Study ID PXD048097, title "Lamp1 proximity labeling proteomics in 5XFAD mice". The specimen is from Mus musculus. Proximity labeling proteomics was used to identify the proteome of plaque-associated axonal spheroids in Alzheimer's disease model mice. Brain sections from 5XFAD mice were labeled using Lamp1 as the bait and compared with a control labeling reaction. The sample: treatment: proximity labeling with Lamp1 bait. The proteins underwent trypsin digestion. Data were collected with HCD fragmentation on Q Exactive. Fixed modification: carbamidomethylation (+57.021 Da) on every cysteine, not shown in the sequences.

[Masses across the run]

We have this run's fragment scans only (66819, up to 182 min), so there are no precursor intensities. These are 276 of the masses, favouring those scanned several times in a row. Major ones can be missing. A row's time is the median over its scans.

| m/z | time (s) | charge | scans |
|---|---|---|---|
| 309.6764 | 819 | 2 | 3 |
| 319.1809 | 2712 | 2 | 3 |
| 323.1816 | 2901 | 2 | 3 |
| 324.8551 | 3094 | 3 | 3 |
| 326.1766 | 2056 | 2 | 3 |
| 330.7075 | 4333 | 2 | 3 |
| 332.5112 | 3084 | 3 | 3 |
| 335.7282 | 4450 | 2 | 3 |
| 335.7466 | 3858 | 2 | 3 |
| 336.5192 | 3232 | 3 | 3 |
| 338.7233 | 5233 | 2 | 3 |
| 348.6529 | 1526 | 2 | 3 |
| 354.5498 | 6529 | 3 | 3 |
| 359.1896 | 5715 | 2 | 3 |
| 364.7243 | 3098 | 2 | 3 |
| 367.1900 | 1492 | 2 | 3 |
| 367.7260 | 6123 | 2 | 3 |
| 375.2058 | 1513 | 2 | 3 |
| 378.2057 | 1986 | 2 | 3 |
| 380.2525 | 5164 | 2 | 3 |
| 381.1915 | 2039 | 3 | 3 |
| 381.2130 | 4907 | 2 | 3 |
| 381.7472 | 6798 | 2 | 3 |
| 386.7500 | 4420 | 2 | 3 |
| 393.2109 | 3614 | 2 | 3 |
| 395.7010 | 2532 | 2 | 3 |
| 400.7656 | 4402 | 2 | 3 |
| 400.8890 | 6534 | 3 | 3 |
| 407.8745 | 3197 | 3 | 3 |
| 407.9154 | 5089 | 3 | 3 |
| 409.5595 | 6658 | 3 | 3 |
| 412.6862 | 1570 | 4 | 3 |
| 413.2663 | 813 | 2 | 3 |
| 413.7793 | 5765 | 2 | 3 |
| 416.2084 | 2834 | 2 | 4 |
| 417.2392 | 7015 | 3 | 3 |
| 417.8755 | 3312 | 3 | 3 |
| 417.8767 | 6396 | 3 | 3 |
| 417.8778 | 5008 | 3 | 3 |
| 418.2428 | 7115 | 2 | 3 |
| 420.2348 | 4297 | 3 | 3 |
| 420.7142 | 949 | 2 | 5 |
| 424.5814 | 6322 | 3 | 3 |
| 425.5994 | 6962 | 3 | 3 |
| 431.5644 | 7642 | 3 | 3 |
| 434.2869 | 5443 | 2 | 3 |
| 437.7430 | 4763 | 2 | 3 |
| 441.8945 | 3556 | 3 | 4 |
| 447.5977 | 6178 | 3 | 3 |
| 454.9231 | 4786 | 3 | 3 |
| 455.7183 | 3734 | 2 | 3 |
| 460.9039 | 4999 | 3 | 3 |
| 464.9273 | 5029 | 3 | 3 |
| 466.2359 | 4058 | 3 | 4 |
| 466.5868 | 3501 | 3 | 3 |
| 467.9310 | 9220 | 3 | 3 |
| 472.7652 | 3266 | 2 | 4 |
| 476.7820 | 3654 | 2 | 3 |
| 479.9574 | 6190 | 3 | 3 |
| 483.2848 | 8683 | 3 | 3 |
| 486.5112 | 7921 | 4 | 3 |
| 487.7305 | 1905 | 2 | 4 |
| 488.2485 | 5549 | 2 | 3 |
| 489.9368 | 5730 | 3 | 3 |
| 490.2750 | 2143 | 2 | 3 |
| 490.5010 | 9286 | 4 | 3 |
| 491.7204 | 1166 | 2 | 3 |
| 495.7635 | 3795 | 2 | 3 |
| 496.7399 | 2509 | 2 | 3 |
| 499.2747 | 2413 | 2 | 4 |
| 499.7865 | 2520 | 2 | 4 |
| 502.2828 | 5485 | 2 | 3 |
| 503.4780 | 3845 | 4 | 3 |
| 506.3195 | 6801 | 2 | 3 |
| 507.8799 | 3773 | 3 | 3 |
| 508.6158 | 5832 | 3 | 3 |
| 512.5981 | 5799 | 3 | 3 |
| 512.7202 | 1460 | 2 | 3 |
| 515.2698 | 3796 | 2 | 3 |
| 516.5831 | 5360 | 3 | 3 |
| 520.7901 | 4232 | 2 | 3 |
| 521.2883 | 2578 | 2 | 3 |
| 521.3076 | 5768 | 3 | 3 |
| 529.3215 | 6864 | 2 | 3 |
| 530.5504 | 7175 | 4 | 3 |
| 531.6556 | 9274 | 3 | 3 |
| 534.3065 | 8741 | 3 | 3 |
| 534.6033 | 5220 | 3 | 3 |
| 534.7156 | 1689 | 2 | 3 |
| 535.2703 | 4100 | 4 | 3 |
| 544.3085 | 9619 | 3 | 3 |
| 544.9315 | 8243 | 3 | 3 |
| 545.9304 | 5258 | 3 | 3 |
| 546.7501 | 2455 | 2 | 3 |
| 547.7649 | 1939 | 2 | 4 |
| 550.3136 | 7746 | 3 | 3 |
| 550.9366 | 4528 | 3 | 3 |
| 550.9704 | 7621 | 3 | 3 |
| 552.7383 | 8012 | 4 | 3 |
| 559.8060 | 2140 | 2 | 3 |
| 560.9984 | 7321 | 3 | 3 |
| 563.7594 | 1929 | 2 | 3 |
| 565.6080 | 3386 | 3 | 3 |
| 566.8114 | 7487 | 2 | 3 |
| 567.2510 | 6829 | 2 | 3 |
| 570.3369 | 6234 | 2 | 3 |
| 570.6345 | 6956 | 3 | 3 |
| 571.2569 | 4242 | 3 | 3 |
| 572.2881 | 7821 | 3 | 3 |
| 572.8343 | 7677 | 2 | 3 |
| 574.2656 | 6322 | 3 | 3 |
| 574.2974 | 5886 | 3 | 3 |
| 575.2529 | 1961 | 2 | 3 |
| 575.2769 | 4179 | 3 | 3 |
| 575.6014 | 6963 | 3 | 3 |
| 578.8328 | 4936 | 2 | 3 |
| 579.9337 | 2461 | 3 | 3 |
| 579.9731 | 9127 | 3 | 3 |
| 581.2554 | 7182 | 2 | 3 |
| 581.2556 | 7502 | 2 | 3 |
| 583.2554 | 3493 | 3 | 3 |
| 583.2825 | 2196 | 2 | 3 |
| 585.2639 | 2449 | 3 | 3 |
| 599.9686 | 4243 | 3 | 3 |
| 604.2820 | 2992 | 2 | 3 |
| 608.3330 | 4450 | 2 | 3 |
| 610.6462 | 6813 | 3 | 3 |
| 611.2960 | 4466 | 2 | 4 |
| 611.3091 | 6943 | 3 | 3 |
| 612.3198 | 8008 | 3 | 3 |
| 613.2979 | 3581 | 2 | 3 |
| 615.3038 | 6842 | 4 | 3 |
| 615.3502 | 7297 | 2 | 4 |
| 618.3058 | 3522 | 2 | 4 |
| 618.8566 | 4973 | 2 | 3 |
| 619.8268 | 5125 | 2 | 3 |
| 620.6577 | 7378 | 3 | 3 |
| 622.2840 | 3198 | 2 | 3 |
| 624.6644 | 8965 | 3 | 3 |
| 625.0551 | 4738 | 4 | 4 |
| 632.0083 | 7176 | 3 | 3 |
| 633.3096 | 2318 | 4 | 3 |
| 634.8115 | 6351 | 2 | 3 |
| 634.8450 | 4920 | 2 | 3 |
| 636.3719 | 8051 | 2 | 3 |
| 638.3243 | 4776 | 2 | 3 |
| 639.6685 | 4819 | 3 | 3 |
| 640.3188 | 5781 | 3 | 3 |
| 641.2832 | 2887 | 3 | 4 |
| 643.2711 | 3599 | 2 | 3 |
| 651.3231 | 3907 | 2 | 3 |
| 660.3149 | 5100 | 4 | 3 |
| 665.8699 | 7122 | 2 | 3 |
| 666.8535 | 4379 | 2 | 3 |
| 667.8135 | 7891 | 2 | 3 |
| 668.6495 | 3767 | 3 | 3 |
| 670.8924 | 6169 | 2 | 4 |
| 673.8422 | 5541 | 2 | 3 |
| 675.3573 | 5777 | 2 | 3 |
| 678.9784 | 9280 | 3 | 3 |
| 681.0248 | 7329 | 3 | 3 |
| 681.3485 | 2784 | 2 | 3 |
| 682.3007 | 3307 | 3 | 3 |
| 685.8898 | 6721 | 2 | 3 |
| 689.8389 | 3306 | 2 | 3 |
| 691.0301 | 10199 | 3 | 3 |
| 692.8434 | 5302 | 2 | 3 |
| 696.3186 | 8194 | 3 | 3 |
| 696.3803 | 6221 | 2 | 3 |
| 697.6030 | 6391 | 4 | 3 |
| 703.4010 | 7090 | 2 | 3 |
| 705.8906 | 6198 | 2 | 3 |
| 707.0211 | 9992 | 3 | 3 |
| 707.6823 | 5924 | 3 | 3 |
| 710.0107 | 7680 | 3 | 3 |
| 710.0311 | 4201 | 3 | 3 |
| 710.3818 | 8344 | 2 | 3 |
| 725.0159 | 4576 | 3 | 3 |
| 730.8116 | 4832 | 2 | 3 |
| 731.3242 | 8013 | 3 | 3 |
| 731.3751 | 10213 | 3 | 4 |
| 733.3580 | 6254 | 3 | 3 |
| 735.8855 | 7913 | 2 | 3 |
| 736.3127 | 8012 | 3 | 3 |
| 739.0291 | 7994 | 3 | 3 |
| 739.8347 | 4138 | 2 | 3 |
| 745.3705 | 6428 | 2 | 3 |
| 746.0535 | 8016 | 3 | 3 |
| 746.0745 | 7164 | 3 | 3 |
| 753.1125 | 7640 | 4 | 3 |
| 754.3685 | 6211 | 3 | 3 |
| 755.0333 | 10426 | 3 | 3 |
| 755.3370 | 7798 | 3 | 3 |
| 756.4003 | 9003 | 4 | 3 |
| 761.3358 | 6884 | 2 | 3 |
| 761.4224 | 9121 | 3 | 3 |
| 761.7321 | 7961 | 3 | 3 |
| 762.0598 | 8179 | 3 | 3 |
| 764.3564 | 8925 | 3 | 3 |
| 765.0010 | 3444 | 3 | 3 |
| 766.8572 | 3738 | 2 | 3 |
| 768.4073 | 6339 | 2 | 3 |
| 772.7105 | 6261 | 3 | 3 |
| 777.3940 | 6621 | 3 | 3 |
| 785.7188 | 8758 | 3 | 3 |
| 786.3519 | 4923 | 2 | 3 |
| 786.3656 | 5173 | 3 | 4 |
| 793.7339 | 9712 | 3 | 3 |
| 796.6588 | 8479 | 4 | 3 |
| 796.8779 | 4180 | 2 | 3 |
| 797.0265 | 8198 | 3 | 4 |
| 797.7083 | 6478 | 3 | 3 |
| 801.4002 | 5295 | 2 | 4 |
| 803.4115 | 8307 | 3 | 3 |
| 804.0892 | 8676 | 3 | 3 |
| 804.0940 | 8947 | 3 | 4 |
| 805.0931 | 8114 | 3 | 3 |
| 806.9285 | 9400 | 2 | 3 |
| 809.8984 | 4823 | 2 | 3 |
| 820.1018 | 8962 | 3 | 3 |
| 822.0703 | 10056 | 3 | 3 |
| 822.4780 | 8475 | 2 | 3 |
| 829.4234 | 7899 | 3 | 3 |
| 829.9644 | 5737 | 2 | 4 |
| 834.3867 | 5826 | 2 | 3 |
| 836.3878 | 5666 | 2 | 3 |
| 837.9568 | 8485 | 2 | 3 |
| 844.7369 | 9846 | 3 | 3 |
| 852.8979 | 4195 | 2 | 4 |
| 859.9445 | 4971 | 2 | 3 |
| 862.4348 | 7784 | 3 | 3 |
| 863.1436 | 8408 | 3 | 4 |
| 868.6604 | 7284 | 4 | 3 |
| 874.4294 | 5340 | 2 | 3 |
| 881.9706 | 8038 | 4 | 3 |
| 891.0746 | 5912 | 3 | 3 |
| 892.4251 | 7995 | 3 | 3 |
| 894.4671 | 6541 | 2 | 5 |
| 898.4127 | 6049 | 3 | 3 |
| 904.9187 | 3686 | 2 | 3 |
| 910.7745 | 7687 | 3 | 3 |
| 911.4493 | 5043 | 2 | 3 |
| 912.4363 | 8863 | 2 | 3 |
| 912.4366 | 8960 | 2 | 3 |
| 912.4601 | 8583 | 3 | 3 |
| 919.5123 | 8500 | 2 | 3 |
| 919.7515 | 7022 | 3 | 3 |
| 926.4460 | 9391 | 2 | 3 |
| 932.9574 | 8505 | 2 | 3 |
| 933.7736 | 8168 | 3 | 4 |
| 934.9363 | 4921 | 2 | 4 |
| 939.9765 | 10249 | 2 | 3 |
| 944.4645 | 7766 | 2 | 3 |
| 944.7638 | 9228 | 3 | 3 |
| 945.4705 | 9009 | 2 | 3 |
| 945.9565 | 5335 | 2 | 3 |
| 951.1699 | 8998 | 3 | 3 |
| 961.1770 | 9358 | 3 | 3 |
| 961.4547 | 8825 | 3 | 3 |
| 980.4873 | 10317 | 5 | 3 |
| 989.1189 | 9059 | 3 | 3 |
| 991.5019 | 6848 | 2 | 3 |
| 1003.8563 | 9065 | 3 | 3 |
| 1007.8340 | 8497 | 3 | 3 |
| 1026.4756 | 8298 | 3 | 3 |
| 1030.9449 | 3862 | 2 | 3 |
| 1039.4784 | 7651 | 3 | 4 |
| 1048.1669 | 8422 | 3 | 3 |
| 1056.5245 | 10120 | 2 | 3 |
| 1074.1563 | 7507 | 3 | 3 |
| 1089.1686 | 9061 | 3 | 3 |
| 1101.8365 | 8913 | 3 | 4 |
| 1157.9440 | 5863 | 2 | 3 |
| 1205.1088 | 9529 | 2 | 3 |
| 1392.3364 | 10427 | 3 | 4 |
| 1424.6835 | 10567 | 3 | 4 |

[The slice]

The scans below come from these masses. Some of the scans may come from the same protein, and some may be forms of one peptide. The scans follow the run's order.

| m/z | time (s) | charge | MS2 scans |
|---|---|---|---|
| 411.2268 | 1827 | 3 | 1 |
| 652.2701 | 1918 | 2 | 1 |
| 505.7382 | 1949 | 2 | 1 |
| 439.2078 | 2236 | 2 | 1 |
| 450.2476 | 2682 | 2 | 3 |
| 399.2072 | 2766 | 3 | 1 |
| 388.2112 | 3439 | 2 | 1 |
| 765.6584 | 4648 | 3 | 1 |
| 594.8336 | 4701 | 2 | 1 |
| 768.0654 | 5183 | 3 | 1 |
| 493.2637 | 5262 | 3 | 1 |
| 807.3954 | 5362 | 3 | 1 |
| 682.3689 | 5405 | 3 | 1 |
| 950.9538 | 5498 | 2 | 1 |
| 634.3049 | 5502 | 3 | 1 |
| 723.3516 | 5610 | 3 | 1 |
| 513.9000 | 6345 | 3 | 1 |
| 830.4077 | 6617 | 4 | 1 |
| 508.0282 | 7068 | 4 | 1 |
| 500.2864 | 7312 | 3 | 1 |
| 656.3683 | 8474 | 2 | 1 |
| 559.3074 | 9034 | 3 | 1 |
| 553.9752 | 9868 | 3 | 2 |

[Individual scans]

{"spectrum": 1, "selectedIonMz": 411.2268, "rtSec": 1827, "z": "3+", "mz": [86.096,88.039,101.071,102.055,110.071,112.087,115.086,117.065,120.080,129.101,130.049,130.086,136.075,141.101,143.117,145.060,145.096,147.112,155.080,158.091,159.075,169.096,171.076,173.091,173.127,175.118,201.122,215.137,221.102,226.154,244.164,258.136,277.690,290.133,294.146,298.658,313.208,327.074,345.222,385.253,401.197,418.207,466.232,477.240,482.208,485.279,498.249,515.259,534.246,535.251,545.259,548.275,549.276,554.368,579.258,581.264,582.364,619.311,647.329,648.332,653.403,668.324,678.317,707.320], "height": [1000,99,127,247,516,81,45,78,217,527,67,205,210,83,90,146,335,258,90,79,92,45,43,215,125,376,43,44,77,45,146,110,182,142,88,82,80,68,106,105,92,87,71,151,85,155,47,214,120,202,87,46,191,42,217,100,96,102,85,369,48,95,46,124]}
Fragment ions: y1 +K at 147.112; y2 +M[Oxidation] at 294.146; y4 +GM at 482.208; y5 +P at 579.258; y5++ at 290.133; b5 at 582.364; b6 +A at 653.403; y1-H2O at 129.101; y1-NH3 at 130.086; y4-CH4SO at 418.207; y5-CH4SO at 515.259; y5-CH4SO++ at 258.136; imm(R-NH3) at 112.087
Best hit: KRPTVAPGMM[Oxidation]K
Posterior probability: 80%
Lower-ranked matches: KRPTVAPGM[Oxidation]MK (prob. 5%)
Too few site-determining ions to place the modification firmly.

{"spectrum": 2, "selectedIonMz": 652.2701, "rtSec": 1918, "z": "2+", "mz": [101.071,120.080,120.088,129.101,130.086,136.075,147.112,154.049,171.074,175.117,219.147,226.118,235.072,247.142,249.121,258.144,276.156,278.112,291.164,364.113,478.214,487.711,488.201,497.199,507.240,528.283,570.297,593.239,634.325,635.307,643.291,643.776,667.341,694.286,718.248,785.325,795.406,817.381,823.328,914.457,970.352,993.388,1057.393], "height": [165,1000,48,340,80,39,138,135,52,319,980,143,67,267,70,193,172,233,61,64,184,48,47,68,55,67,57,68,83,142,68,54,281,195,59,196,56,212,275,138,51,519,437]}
Fragment ions: y1 +K at 147.112; y2 +E at 276.156; y4 +SD at 478.214; y5 +D at 593.239; y6 +T at 694.286; y7 +E at 823.328; y8 +M[Oxidation] at 970.352; y9 +S at 1057.393; b2 +FV at 247.142; y1-H2O at 129.101; y1-NH3 at 130.086; y2-H2O at 258.144; a2 at 219.147; int(SM[Oxidation]) at 235.072; int(SM[Oxidation]E) at 364.113; imm(F) at 120.080
Best hit: FVSM[Oxidation]ETDSDEK
Posterior probability: 99%

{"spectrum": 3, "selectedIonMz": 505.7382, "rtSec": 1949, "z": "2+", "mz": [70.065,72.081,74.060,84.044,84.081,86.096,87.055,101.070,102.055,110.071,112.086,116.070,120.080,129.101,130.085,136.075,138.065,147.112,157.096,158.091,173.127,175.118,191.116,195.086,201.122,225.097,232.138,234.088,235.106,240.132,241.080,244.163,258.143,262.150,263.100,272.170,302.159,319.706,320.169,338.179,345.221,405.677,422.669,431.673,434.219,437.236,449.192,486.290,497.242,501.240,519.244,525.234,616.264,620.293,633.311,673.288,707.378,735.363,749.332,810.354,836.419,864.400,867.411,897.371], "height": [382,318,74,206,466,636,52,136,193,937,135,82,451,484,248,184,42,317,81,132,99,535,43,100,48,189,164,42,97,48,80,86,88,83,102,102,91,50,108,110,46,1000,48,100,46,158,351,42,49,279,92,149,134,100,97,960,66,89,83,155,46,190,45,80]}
Fragment ions: y1 +R at 175.118; y3 +YY at 501.240; y4 +D at 616.264; y6++ +HG at 405.677; y7 +S at 897.371; y7++ at 449.192; b2 +LS at 201.122; b3 +H at 338.179; b6 +GDY at 673.288; y1-NH3 at 158.091; b3-H2O at 320.169; a2 at 173.127; int(HG) at 195.086; int(SH) at 225.097; imm(L/I) at 86.096; imm(H) at 110.071; imm(R-NH3) at 112.086; imm(Y) at 136.075
Best hit: LSHGDYYR
Posterior probability: 99%

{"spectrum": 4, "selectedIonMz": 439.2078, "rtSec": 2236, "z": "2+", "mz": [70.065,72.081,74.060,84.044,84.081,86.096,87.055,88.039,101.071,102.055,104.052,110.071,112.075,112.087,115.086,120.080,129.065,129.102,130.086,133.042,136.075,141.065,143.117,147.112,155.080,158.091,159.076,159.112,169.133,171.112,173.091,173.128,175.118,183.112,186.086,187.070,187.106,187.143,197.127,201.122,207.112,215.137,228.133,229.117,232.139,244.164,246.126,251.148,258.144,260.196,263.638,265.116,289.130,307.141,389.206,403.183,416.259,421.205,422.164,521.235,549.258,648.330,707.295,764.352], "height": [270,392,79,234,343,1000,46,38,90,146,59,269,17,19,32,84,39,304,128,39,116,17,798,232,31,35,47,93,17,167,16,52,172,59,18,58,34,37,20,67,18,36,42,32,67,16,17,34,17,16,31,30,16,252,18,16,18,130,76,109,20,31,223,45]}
Fragment ions: y1 +K at 147.112; y2 +C at 307.141; y3 +D at 422.164; y4 +V at 521.235; y6 +GE at 707.295; b2 +GL at 171.112; b3 +G at 228.133; y1-H2O at 129.102; y1-NH3 at 130.086; y2-H2O at 289.130; a2 at 143.117; int(GE-CO) at 159.076; int(GE) at 187.070; int(EV-CO) at 201.122; int(EV) at 229.117; imm(V) at 72.081; imm(E-H2O) at 84.044; imm(K-NH3) at 84.081; imm(L/I) at 86.096; imm(D) at 88.039; imm(E) at 102.055; imm(C(cam)) at 133.042
Best hit: GLGEVDCK
Posterior probability: 99%

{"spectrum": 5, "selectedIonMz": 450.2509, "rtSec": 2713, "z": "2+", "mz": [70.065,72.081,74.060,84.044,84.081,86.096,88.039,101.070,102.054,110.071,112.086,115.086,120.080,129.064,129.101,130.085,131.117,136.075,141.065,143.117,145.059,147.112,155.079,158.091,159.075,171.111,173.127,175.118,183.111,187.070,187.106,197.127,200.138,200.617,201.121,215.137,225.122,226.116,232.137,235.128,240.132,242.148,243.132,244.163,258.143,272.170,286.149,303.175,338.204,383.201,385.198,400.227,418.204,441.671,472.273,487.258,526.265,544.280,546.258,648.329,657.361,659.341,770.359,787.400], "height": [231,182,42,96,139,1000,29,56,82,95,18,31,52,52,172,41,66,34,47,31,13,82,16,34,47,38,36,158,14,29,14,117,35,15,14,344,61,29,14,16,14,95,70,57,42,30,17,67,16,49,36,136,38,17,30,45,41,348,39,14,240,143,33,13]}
Fragment ions: y1 +R at 175.118; y2 +Q at 303.175; y3 +P at 400.227; y4 +S at 487.258; y5 +G at 544.280; y6 +L at 657.361; b2 +EI at 243.132; y1-NH3 at 158.091; y2-NH3 at 286.149; y3-NH3 at 383.201; y4-H2O++ at 235.128; y5-H2O at 526.265; b2-H2O at 225.122; b3-H2O at 338.204; a1 at 102.054; a2 at 215.137; int(LG-CO) at 143.117; int(GS) at 145.059; int(LG) at 171.111; int(PQ) at 226.116; int(LGS-H2O) at 240.132; int(LGS) at 258.143; imm(P) at 70.065; imm(E-H2O) at 84.044; imm(L/I) at 86.096; imm(Q) at 101.070; imm(R-NH3) at 112.086
Best hit: EILGSPQR
Posterior probability: 99%

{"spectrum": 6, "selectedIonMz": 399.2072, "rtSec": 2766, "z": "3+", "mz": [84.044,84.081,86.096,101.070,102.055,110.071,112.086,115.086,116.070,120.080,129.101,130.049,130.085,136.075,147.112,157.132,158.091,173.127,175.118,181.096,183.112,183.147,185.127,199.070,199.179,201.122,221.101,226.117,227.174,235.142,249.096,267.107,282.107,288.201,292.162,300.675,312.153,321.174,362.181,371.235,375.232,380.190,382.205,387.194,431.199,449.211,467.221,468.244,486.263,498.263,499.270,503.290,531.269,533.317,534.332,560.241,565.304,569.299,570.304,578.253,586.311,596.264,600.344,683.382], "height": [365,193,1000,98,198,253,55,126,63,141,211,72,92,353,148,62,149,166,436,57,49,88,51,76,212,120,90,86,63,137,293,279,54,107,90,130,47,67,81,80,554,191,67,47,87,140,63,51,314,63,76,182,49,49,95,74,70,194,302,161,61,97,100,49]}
Fragment ions: y1 +R at 175.118; y2 +L at 288.201; y3 +S at 375.232; y4 +Q at 503.290; y5 +P at 600.344; y5++ at 300.675; b2 +EH at 267.107; b3 +L at 380.190; b4 +S at 467.221; b5 +E at 596.264; y1-NH3 at 158.091; y4-NH3 at 486.263; y5-NH3++ at 292.162; b2-H2O at 249.096; b3-H2O at 362.181; b4-H2O at 449.211; b5-H2O at 578.253; a1 at 102.055; int(LS-CO) at 173.127; int(LS-H2O) at 183.112; int(LS) at 201.122; int(PQ) at 226.117; imm(E-H2O) at 84.044; imm(L/I) at 86.096; imm(Q) at 101.070; imm(H) at 110.071; imm(R-NH3) at 112.086
Best hit: EHLSEPQSLR
Posterior probability: 99%

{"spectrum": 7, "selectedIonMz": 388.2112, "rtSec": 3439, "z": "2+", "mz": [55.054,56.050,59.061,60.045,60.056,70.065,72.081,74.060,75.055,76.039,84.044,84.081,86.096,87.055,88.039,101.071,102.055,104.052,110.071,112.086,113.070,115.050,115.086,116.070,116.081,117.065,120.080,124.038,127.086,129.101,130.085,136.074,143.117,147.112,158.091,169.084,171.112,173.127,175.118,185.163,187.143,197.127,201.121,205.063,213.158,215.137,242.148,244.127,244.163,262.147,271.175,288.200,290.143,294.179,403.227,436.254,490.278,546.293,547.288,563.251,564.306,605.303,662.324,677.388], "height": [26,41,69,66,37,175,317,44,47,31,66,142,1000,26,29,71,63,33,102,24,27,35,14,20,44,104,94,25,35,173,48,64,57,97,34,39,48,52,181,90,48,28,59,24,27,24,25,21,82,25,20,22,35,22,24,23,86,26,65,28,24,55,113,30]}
Fragment ions: y1 +R at 175.118; y2 +L at 288.200; y4 +AM at 490.278; y5 +D at 605.303; y6 +G at 662.324; b2 +LG at 171.112; y1-NH3 at 158.091; y2-NH3 at 271.175; a2 at 143.117; imm(L/I) at 86.096; imm(D) at 88.039; imm(M) at 104.052; imm(R-NH3) at 112.086
Best hit: LGDAMLR
Posterior probability: 99%

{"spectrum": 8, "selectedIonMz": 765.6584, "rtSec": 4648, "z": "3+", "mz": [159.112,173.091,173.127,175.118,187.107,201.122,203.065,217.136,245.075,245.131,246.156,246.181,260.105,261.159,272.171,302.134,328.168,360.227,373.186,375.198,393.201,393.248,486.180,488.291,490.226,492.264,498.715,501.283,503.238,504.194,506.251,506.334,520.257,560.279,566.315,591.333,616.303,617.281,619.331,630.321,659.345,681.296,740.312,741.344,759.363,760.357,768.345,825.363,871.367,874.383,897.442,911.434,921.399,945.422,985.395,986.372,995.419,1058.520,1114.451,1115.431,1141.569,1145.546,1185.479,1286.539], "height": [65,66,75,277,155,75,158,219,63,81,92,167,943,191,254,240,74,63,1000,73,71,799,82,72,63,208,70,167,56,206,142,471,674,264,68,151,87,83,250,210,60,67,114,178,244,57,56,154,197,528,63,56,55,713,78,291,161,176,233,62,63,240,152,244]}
Fragment ions: y1 +R at 175.118; y2 +P at 272.171; y4 +QT at 501.283; y5 +E at 630.321; y6 +E at 759.363; y7 +D at 874.383; y8 +A at 945.422; y9 +L at 1058.520; y10 +S at 1145.546; b2 +SD at 203.065; b3 +V at 302.134; b5 +SD at 504.194; b6 +I at 617.281; y6-H2O at 741.344; b5-H2O at 486.180
Best hit: SDVSDIGSDNCSLADEEQTPR
Posterior probability: 99%
Likely also present: MLTAQDMSYDEAR, 2+, precursor 765.83. Ions: b2 at 245.131; y2 at 246.156; y3 at 375.198; y4 at 490.226; y7 at 871.367; y9 at 1114.451; y10 at 1185.479; y11 at 1286.539

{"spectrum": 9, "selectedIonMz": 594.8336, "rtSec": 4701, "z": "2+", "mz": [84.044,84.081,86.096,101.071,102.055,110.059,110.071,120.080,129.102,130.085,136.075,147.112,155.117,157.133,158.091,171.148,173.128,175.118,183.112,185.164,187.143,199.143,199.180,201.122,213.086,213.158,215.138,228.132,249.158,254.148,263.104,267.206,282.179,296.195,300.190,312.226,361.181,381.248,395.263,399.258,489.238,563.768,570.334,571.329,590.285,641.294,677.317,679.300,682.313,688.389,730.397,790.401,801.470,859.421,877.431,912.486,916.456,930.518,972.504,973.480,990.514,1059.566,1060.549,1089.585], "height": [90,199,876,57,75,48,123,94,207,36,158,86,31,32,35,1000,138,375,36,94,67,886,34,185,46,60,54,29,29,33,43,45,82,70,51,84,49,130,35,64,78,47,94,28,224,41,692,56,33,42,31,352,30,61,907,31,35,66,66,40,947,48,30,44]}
Fragment ions: y1 +R at 175.118; y3 +AD at 361.181; y4 +Q at 489.238; y5 +T at 590.285; y6 +S at 677.317; y7 +L at 790.401; y8 +S at 877.431; y9 +L at 990.514; y10 +V at 1089.585; b2 +VV at 199.143; b3 +L at 312.226; b4 +S at 399.258; y1-NH3 at 158.091; y8-H2O at 859.421; y9-H2O at 972.504; y9-NH3 at 973.480; b4-H2O at 381.248; a2 at 171.148; int(LS-CO) at 173.128; int(LS-H2O) at 183.112; int(VL-CO) at 185.164; int(LS) at 201.122; int(VL) at 213.158; int(VLS-H2O) at 282.179; int(VLS) at 300.190; imm(Q-NH3) at 84.044; imm(L/I) at 86.096; imm(Q) at 101.071
Best hit: VVLSLSTQADR
Posterior probability: 99%

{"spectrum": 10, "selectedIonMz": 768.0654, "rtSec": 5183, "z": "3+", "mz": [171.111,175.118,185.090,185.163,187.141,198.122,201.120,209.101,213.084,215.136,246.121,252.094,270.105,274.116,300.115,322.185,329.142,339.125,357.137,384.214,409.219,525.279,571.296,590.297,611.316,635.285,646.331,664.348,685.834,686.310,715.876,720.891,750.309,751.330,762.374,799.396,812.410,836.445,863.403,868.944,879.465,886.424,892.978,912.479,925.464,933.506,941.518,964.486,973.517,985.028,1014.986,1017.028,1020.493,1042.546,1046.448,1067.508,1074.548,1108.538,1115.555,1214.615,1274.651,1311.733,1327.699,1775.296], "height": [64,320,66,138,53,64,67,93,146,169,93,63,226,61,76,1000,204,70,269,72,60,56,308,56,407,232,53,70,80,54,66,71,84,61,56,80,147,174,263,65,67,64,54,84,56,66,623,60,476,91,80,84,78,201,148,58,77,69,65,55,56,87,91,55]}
Fragment ions: y1 +R at 175.118; y5 at 635.285; y6 +D at 750.309; y7 +I at 863.403; y16++ at 973.517; y17++ +S at 1017.028; y18++ +D at 1074.548; b3 +GPD at 270.105; b4 +S at 357.137; y7-CH4SO at 799.396; y8-CH4SO at 912.479; y11-CH4SO at 1274.651; y16-CH4SO++ at 941.518; y17-CH4SO++ at 985.028; y18-CH4SO++ at 1042.546; b3-H2O at 252.094; b4-H2O at 339.125; a4 at 329.142; prec-NH3+++ at 762.374; int(PDS) at 300.115
Best hit: GPDSPLLQRPQHLIDQGQM[Oxidation]R
Posterior probability: 90%

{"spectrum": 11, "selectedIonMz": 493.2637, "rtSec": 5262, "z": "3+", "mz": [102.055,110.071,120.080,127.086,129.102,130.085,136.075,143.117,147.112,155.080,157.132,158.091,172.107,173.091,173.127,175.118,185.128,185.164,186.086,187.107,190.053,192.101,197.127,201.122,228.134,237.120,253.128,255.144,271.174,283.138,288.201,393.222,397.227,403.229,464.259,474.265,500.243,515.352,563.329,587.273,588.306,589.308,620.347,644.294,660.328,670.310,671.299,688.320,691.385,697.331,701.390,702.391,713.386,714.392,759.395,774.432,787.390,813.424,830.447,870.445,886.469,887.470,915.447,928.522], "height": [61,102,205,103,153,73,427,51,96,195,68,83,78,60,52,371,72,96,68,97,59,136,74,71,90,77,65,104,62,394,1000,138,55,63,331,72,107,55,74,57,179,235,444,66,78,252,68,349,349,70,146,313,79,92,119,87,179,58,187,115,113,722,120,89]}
Fragment ions: y1 +R at 175.118; y3 +FA at 393.222; y4 +A at 464.259; y5 +V at 563.329; y6 +G at 620.347; y7 +A at 691.385; b4 at 500.243; b5 +S at 587.273; b6 +T at 688.320; b7 +V at 787.390; b9 +AG at 915.447; y1-NH3 at 158.091; b2-NH3++ at 127.086; b6-H2O at 670.310; b6-NH3 at 671.299; a6 at 660.328; a7 at 759.395; int(VAG) at 228.134; imm(F) at 120.080
Best hit: RLDDSTVAGVAFAR
Posterior probability: 99%

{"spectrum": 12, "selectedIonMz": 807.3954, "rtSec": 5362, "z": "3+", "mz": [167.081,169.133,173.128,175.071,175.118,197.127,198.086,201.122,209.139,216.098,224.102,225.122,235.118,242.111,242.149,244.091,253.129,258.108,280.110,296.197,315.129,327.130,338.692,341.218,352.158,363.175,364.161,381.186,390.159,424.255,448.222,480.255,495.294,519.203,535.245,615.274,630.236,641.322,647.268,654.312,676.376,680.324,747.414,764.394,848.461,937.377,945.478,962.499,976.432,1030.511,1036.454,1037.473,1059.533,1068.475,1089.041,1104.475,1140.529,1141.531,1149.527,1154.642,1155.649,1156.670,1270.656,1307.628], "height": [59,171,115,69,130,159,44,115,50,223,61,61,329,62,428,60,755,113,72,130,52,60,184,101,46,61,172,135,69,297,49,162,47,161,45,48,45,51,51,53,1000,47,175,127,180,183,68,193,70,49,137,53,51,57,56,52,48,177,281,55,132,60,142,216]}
Fragment ions: y2 +PH at 253.129; y3 +Q at 381.186; y4 +V at 480.255; y6 +PV at 676.376; y6++ at 338.692; y7 +A at 747.414; y8 +T at 848.461; y9 +N at 962.499; b2 +SS at 175.071; b4 +SQ at 390.159; b5 +E at 519.203; b6 +Q at 647.268; b9 +SLE at 976.432; b10 +Q at 1104.475; y2-H2O at 235.118; y3-H2O at 363.175; y3-NH3 at 364.161; y9-NH3 at 945.478; b3-H2O at 244.091; b6-NH3 at 630.236; int(PV-CO) at 169.133; int(SL-CO) at 173.128; int(PV) at 197.127; int(SQ-H2O) at 198.086; int(SL) at 201.122; int(SQ) at 216.098; int(GPS-H2O) at 224.102; int(GPS) at 242.111; int(QE) at 258.108; int(PVV) at 296.197; int(EQG) at 315.129; int(PVVQ) at 424.255
Best hit: SSSQEQSLEQGPSLNTAPVVQPH
Posterior probability: 99%

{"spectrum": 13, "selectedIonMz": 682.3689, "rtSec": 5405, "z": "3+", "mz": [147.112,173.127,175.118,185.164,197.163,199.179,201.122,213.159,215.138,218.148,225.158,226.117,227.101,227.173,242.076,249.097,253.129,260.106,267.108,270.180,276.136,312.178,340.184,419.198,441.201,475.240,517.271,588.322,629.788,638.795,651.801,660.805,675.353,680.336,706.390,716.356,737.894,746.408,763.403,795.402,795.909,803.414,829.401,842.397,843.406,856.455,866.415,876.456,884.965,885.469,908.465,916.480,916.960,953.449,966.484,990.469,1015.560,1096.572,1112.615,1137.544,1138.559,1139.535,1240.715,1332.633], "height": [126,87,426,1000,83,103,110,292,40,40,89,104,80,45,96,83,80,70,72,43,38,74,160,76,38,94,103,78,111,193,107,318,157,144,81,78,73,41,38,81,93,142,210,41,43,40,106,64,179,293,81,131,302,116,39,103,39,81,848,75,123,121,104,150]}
Fragment ions: y1 +R at 175.118; y2 +H at 312.178; y3 +Y at 475.240; y4 +L at 588.322; y5 +S at 675.353; y6 +Q at 803.414; y7 +L at 916.480; y8 +V at 1015.560; y9 +P at 1112.615; y10 +K at 1240.715; y12++ +SM[Oxidation] at 737.894; y13++ +D at 795.402; y16++ +GSV at 916.960; y17++ +V at 966.484; b2 +LV at 213.159; b3 +G at 270.180; y13-CH4SO++ at 763.403; y16-CH4SO++ at 884.965; y16-NH3++ at 908.465; a2 at 185.164; int(SL-CO) at 173.127; int(SL) at 201.122; int(M[Oxidation]K) at 276.136; y13++ 13C at 795.909; y16-CH4SO++ 13C at 885.469
Best hit: LVGSVDSM[Oxidation]KPVLQSLYHR
Posterior probability: 99%

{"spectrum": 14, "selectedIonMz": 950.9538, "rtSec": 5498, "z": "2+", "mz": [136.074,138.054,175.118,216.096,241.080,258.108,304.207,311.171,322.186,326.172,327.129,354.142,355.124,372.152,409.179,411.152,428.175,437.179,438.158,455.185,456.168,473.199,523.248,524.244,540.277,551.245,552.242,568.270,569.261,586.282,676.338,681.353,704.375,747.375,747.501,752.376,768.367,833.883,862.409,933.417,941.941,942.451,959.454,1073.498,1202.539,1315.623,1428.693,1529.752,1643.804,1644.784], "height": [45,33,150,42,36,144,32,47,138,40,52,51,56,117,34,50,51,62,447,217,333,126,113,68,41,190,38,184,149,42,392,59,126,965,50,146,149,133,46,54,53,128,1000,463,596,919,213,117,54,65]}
Fragment ions: y1 +R at 175.118; y2 +F at 322.186; y5 +PQE at 676.338; y6 +A at 747.375; y7 +D at 862.409; y8 +P at 959.454; y9 +N at 1073.498; y10 +E at 1202.539; y11 +I at 1315.623; y13 +TI at 1529.752; y14 +N at 1643.804; b2 +QE at 258.108; b3 +N at 372.152; b4 +T at 473.199; b5 +I at 586.282; b8 +IEN at 942.451; b2-NH3 at 241.080; b3-H2O at 354.142; b3-NH3 at 355.124; b4-H2O at 455.185; b4-NH3 at 456.168; b5-H2O at 568.270; b5-NH3 at 569.261; b6-H2O at 681.353; prec-H2O++ at 941.941; int(NT) at 216.096; int(NPD) at 327.129
Best hit: QENTIIENPDAPQEFR
Posterior probability: 99%

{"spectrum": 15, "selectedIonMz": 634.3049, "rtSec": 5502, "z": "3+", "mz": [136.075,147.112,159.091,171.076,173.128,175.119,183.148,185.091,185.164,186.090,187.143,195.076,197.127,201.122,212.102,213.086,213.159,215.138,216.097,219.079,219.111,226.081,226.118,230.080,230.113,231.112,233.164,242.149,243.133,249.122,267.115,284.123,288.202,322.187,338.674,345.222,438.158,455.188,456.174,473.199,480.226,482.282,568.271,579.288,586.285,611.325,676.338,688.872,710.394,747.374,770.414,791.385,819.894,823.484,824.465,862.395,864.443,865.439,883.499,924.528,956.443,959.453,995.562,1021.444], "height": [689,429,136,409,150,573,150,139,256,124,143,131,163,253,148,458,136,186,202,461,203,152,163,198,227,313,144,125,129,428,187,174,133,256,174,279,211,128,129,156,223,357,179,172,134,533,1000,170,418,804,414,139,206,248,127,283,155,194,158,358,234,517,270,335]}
Same neutral mass as scan 14, at another charge and at about the same time. Shared peaks include that scan's b4, b5, y1, y2, y5, y6, y7 and y8.
Fragment ions: y1 +R at 175.119; y2 +F at 322.187; y3++ +E at 226.118; y4 +Q at 579.288; y5 +P at 676.338; y5++ at 338.674; y6 +A at 747.374; y7 +D at 862.395; y8 +P at 959.453; y8++ at 480.226; b4 at 473.199; b5 +I at 586.285; b4-H2O at 455.188; b4-NH3 at 456.174; b5-H2O at 568.271; a2 at 230.113; int(PDA) at 284.123
Best hit: QENTIIENPDAPQEFR
Posterior probability: 99%

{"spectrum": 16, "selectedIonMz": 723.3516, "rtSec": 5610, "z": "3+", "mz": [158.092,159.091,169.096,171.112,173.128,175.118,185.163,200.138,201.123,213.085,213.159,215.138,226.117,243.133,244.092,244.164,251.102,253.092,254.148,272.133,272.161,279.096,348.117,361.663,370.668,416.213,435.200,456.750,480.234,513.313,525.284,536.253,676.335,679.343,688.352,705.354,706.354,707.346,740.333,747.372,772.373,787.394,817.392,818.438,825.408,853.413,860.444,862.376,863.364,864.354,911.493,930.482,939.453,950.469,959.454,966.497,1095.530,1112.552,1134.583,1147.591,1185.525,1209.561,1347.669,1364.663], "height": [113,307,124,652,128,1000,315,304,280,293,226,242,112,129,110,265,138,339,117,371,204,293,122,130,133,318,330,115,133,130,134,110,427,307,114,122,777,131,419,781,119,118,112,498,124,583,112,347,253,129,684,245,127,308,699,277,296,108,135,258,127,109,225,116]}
Compared with scan 14, the neutral mass is about 267.14 Da heavier. Recurring here: scan 14's y1, y5, y6 and y8. Shifted by that mass: scan 14's b4 to 740.333 (b6 here), b5 to 853.413 (b7 here).
Fragment ions: y1 +R at 175.118; y3++ +EF at 226.117; y5 +PQ at 676.335; y6 +A at 747.372; y8 +PD at 959.454; y8++ at 480.234; b6 at 740.333; b6++ at 370.668; b7 +I at 853.413; b8 +I at 966.497; b9 +E at 1095.530; y1-NH3 at 158.092; y10-NH3 at 1185.525; b6-H2O++ at 361.663
Best hit: [Gln->pyro-Glu]-QRQENTIIENPDAPQEFR
Posterior probability: 99%

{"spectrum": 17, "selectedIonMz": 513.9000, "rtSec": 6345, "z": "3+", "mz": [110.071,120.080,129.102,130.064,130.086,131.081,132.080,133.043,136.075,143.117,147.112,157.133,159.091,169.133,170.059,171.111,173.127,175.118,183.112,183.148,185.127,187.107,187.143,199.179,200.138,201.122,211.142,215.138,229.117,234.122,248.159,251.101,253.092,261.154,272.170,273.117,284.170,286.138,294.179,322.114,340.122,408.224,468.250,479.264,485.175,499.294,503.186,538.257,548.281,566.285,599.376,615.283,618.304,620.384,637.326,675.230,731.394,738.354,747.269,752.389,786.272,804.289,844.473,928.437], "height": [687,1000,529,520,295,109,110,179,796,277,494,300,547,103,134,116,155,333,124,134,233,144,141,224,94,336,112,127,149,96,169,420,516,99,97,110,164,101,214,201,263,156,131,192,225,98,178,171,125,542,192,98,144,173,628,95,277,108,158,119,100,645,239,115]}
Fragment ions: y1 +K at 147.112; y2 +F at 294.179; y3 +N at 408.224; y5 +SA at 566.285; y6 +A at 637.326; b2 +DH at 253.092; b3 +S at 340.122; b4 +Y at 503.186; b6 +WD at 804.289; y1-H2O at 129.102; y1-NH3 at 130.086; y5-H2O at 548.281; b3-H2O at 322.114; b4-H2O at 485.175; b6-H2O at 786.272; int(VA-CO) at 143.117; int(VA) at 171.111; int(SY) at 251.101; int(SAN) at 273.117; int(DVA) at 286.138; imm(H) at 110.071; imm(F) at 120.080; imm(Y) at 136.075; imm(W) at 159.091
Best hit: DHSYWDVASANFK
Posterior probability: 99%

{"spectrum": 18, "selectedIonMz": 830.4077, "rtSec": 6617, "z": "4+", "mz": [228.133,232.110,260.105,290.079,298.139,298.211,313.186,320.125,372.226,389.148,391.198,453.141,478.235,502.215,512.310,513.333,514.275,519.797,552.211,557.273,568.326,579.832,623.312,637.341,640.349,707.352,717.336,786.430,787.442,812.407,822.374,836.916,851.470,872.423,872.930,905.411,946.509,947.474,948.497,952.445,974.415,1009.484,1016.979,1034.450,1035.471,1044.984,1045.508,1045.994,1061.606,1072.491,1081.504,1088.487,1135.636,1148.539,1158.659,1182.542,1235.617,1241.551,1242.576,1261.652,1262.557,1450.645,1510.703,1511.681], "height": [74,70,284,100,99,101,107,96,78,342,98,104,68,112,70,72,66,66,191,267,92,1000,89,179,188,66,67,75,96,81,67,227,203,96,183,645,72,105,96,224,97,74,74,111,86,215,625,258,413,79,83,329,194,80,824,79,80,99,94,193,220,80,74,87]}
Fragment ions: y3 +PQK at 372.226; y5 +HQ at 637.341; y7 +TI at 851.470; y9 +PL at 1061.606; y10 +P at 1158.659; y10++ at 579.832; b2 +VC at 260.105; b3 +E at 389.148; b4 +Y at 552.211; a2 at 232.110; int(CEY) at 453.141
Best hit: VCEYVGTLEHTHFSDGISQPPLTIHQPQK
Posterior probability: 90%

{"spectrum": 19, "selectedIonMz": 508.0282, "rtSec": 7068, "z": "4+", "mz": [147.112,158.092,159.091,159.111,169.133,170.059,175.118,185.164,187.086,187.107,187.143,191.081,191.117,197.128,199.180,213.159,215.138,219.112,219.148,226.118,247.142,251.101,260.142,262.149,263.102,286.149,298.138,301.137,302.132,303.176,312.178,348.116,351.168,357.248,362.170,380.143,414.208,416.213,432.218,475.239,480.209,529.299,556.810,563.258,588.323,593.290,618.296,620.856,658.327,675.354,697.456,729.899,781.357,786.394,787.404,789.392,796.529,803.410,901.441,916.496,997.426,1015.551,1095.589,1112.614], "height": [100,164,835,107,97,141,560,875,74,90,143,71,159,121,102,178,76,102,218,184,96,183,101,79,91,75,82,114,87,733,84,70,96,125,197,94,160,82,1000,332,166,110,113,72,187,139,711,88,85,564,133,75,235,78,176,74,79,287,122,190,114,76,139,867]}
Against scan 13, the neutral mass is about 16.00 Da lighter. Recurring here: scan 13's y2, y3, y4, y5, y6, y7, y8 and y9. Shifted by that mass, divided by the ion's charge: scan 13's y12++ to 729.899, y13++ to 787.404.
Fragment ions: y1 +R at 175.118; y2 +H at 312.178; y3 +Y at 475.239; y4 +L at 588.323; y5 +S at 675.354; y6 +Q at 803.410; y7 +L at 916.496; y8 +V at 1015.551; y9 +P at 1112.614; y9++ at 556.810; y10++ +K at 620.856; y12++ +SM at 729.899; y13++ +D at 787.404; b2 +LV at 213.159; y1-NH3 at 158.092; y4-NH3++ at 286.149; y5-NH3 at 658.327; y6-NH3 at 786.394; b11-H2O at 1095.589; a2 at 185.164; int(SV-CO) at 159.111; int(PV-CO) at 169.133; int(SV) at 187.107; int(PV) at 197.128; int(MK) at 260.142; int(SVD) at 302.132; int(LYH) at 414.208
Best hit: LVGSVDSMKPVLQSLYHR
Posterior probability: 99%
Likely also present: VFDYSEYWEGAR, 3+, precursor 507.89. Ions: b2 at 247.142; y3 at 303.176; b3 at 362.170; y4 at 432.218; y5 at 618.296; y6 at 781.357; y8 at 997.426

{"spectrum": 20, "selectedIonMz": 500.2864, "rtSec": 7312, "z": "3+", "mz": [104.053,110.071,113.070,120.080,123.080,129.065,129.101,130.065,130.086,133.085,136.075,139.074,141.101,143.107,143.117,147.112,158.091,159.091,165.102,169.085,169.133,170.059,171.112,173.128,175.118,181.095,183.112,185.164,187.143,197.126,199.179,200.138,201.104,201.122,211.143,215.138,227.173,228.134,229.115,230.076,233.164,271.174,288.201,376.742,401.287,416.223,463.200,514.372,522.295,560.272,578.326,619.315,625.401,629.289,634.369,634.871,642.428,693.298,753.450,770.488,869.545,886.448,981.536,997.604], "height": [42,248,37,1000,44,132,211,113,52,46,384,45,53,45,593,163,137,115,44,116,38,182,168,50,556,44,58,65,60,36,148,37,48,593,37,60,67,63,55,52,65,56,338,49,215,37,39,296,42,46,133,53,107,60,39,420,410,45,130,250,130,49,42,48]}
Fragment ions: y1 +R at 175.118; y2 +L at 288.201; y3 +L at 401.287; y4 +L at 514.372; y5 +Q at 642.428; y6 +Q at 770.488; y7 +V at 869.545; y8 +Q at 997.604; b2 +GL at 171.112; b6 at 629.289; y1-NH3 at 158.091; y2-NH3 at 271.174; y5-NH3 at 625.401; y6-NH3 at 753.450; a2 at 143.117
Best hit: GLNDTQVQQLLLR as its M+1 isotope
Posterior probability: 99%

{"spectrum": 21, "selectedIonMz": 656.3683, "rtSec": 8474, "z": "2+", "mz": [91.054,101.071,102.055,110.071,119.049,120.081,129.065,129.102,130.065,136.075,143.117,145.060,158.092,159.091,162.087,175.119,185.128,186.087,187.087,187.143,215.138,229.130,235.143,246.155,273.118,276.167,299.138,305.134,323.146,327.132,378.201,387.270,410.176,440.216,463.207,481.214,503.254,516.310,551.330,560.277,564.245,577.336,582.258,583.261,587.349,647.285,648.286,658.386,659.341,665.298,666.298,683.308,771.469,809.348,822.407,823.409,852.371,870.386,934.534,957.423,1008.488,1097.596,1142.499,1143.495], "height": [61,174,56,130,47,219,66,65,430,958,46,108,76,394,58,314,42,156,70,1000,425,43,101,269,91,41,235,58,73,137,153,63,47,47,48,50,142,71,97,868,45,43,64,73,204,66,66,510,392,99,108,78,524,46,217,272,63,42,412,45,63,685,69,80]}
Fragment ions: y1 +R at 175.119; y3 +LV at 387.270; y4 +E at 516.310; y5 +A at 587.349; y6 +A at 658.386; y7 +L at 771.469; y8 +Y at 934.534; y9 +Y at 1097.596; b2 +TI at 215.138; b3 +Y at 378.201; y1-NH3 at 158.092; a2 at 187.143; int(LA) at 185.128; int(YY-CO) at 299.138; int(YY) at 327.132; int(IYY) at 440.216; imm(E) at 102.055; imm(Y) at 136.075
Best hit: TIYYLAAELVR
Posterior probability: 99%
Likely also present: NAHSATTWSGQYVGGAEAR, 3+, precursor 654.97. Ions: b2 at 186.087; y2 at 246.155; b3 at 323.146; b4 at 410.176; b5 at 481.214; y5 at 503.254; y6 at 560.277; b6 at 582.258; y7 at 659.341; b7 at 683.308; y8 at 822.407

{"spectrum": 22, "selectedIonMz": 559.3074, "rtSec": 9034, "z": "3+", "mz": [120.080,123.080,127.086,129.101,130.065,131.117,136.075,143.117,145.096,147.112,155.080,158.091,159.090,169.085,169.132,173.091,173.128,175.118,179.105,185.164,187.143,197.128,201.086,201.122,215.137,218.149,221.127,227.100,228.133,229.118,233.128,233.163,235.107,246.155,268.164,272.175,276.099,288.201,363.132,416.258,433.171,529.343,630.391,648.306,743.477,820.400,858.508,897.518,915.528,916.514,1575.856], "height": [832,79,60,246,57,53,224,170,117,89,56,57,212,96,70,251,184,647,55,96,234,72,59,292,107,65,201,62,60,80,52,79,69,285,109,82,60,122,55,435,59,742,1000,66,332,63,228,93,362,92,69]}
Fragment ions: y1 +R at 175.118; y2 +L at 288.201; y3 +Q at 416.258; y4 +L at 529.343; y5 +T at 630.391; y6 +L at 743.477; y7 +D at 858.508; y8 +G at 915.528; b2 +AT at 173.091; b6 at 648.306; y1-NH3 at 158.091; y8-H2O at 897.518; b2-H2O at 155.080; b3-H2O at 268.164; a2 at 145.096; int(LS-CO) at 173.128; int(TL-CO) at 187.143; int(TL-H2O) at 197.128; int(LS) at 201.122; int(TL) at 215.137; int(DL) at 229.118; int(QM[Oxidation]) at 276.099; int(SQM[Oxidation]) at 363.132; int(M[Oxidation]LGD) at 433.171
Best hit: ATLSQM[Oxidation]LGDLTLQLR
Posterior probability: 99%

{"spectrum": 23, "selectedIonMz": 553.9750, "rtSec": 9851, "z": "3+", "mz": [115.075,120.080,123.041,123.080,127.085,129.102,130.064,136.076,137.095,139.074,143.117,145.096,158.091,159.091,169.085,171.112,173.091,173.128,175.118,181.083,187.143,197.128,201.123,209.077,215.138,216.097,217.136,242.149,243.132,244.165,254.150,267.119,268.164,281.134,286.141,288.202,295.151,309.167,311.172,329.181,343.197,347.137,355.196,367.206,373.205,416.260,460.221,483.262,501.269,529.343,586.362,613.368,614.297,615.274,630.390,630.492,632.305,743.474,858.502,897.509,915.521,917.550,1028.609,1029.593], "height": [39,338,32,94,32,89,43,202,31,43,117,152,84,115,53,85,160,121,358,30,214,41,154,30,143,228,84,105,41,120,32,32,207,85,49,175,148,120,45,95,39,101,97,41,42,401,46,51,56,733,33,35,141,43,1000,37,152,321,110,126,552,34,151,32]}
Relative to scan 22, the neutral mass is about 16.00 Da lighter. The peaks in common include scan 22's y1, y2, y3, y4, y5, y6, y7 and y8. Shifted by that mass: scan 22's b6 to 632.305.
Fragment ions: y1 +R at 175.118; y2 +L at 288.202; y3 +Q at 416.260; y4 +L at 529.343; y5 +T at 630.390; y6 +L at 743.474; y7 +D at 858.502; y8 +G at 915.521; y9 +L at 1028.609; b2 +AT at 173.091; b4 +LS at 373.205; b5 +Q at 501.269; b6 +M at 632.305; y1-NH3 at 158.091; y5-NH3 at 613.368; y8-H2O at 897.509; b3-H2O at 268.164; b4-H2O at 355.196; b6-H2O at 614.297; b6-NH3 at 615.274; a2 at 145.096; int(LG-CO) at 143.117; int(LG) at 171.112; int(LS-CO) at 173.128; int(TL-CO) at 187.143; int(TL-H2O) at 197.128; int(LS) at 201.123; int(TL) at 215.138; int(SQ) at 216.097; int(LQ) at 242.149; int(LSQ-H2O) at 311.172; int(LSQ) at 329.181; int(TLQ) at 343.197; int(SQM) at 347.137; int(LSQM) at 460.221
Best hit: ATLSQMLGDLTLQLR
Posterior probability: 99%

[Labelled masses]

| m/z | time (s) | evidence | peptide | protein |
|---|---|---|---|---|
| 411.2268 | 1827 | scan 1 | KRPTVAPGMM[Oxidation]K (site uncertain) | Arfgef3 |
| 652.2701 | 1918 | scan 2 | FVSM[Oxidation]ETDSDEK | Arfgef3 |
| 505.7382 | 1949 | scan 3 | LSHGDYYR | Arfgef3 |
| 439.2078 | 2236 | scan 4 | GLGEVDCK | Arfgef3 |
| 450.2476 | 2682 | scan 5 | EILGSPQR | Arfgef3 |
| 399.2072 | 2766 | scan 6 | EHLSEPQSLR | Arfgef3 |
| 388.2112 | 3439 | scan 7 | LGDAMLR | Arfgef3 |
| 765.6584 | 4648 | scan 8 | SDVSDIGSDNCSLADEEQTPR | Arfgef3 |
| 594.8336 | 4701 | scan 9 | VVLSLSTQADR | Arfgef3 |
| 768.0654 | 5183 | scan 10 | GPDSPLLQRPQHLIDQGQM[Oxidation]R | Arfgef3 |
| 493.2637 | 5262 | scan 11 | RLDDSTVAGVAFAR | Arfgef3 |
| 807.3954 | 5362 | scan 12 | SSSQEQSLEQGPSLNTAPVVQPH | Arfgef3 |
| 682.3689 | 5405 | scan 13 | LVGSVDSM[Oxidation]KPVLQSLYHR | Arfgef3 |
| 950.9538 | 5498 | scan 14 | QENTIIENPDAPQEFR | Arfgef3 |
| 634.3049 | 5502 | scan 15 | QENTIIENPDAPQEFR | Arfgef3 |
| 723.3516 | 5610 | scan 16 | [Gln->pyro-Glu]-QRQENTIIENPDAPQEFR | Arfgef3 |
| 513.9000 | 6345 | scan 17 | DHSYWDVASANFK | Arfgef3 |
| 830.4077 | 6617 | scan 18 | VCEYVGTLEHTHFSDGISQPPLTIHQPQK | Arfgef3 |
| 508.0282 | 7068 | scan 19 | LVGSVDSMKPVLQSLYHR | Arfgef3 |
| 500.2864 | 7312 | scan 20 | GLNDTQVQQLLLR as its M+1 isotope | Arfgef3 |
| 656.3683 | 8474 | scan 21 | TIYYLAAELVR | Arfgef3 |
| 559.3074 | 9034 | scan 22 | ATLSQM[Oxidation]LGDLTLQLR | Arfgef3 |
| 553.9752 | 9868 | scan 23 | ATLSQMLGDLTLQLR | Arfgef3 |

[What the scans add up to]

- Scans 1, 2, 3, 4, 5, 6, 7, 8, 9, 10, 11, 12, 13, 14, 15, 16, 17, 18, 19, 20, 21, 22 and 23: 20 peptides of Brefeldin A-inhibited guanine nucleotide-exchange protein 3 (Arfgef3, Q3UGY8). These scans cover residues 81-91, 161-193, 321-349, 368-375, 445-457, 621-641, 744-762, 845-858, 1013-1041, 1056-1078, 1108-1118, 1180-1186, 1359-1366, 1513-1525, 1963-1972 and 2051-2070 of its 2170 residues.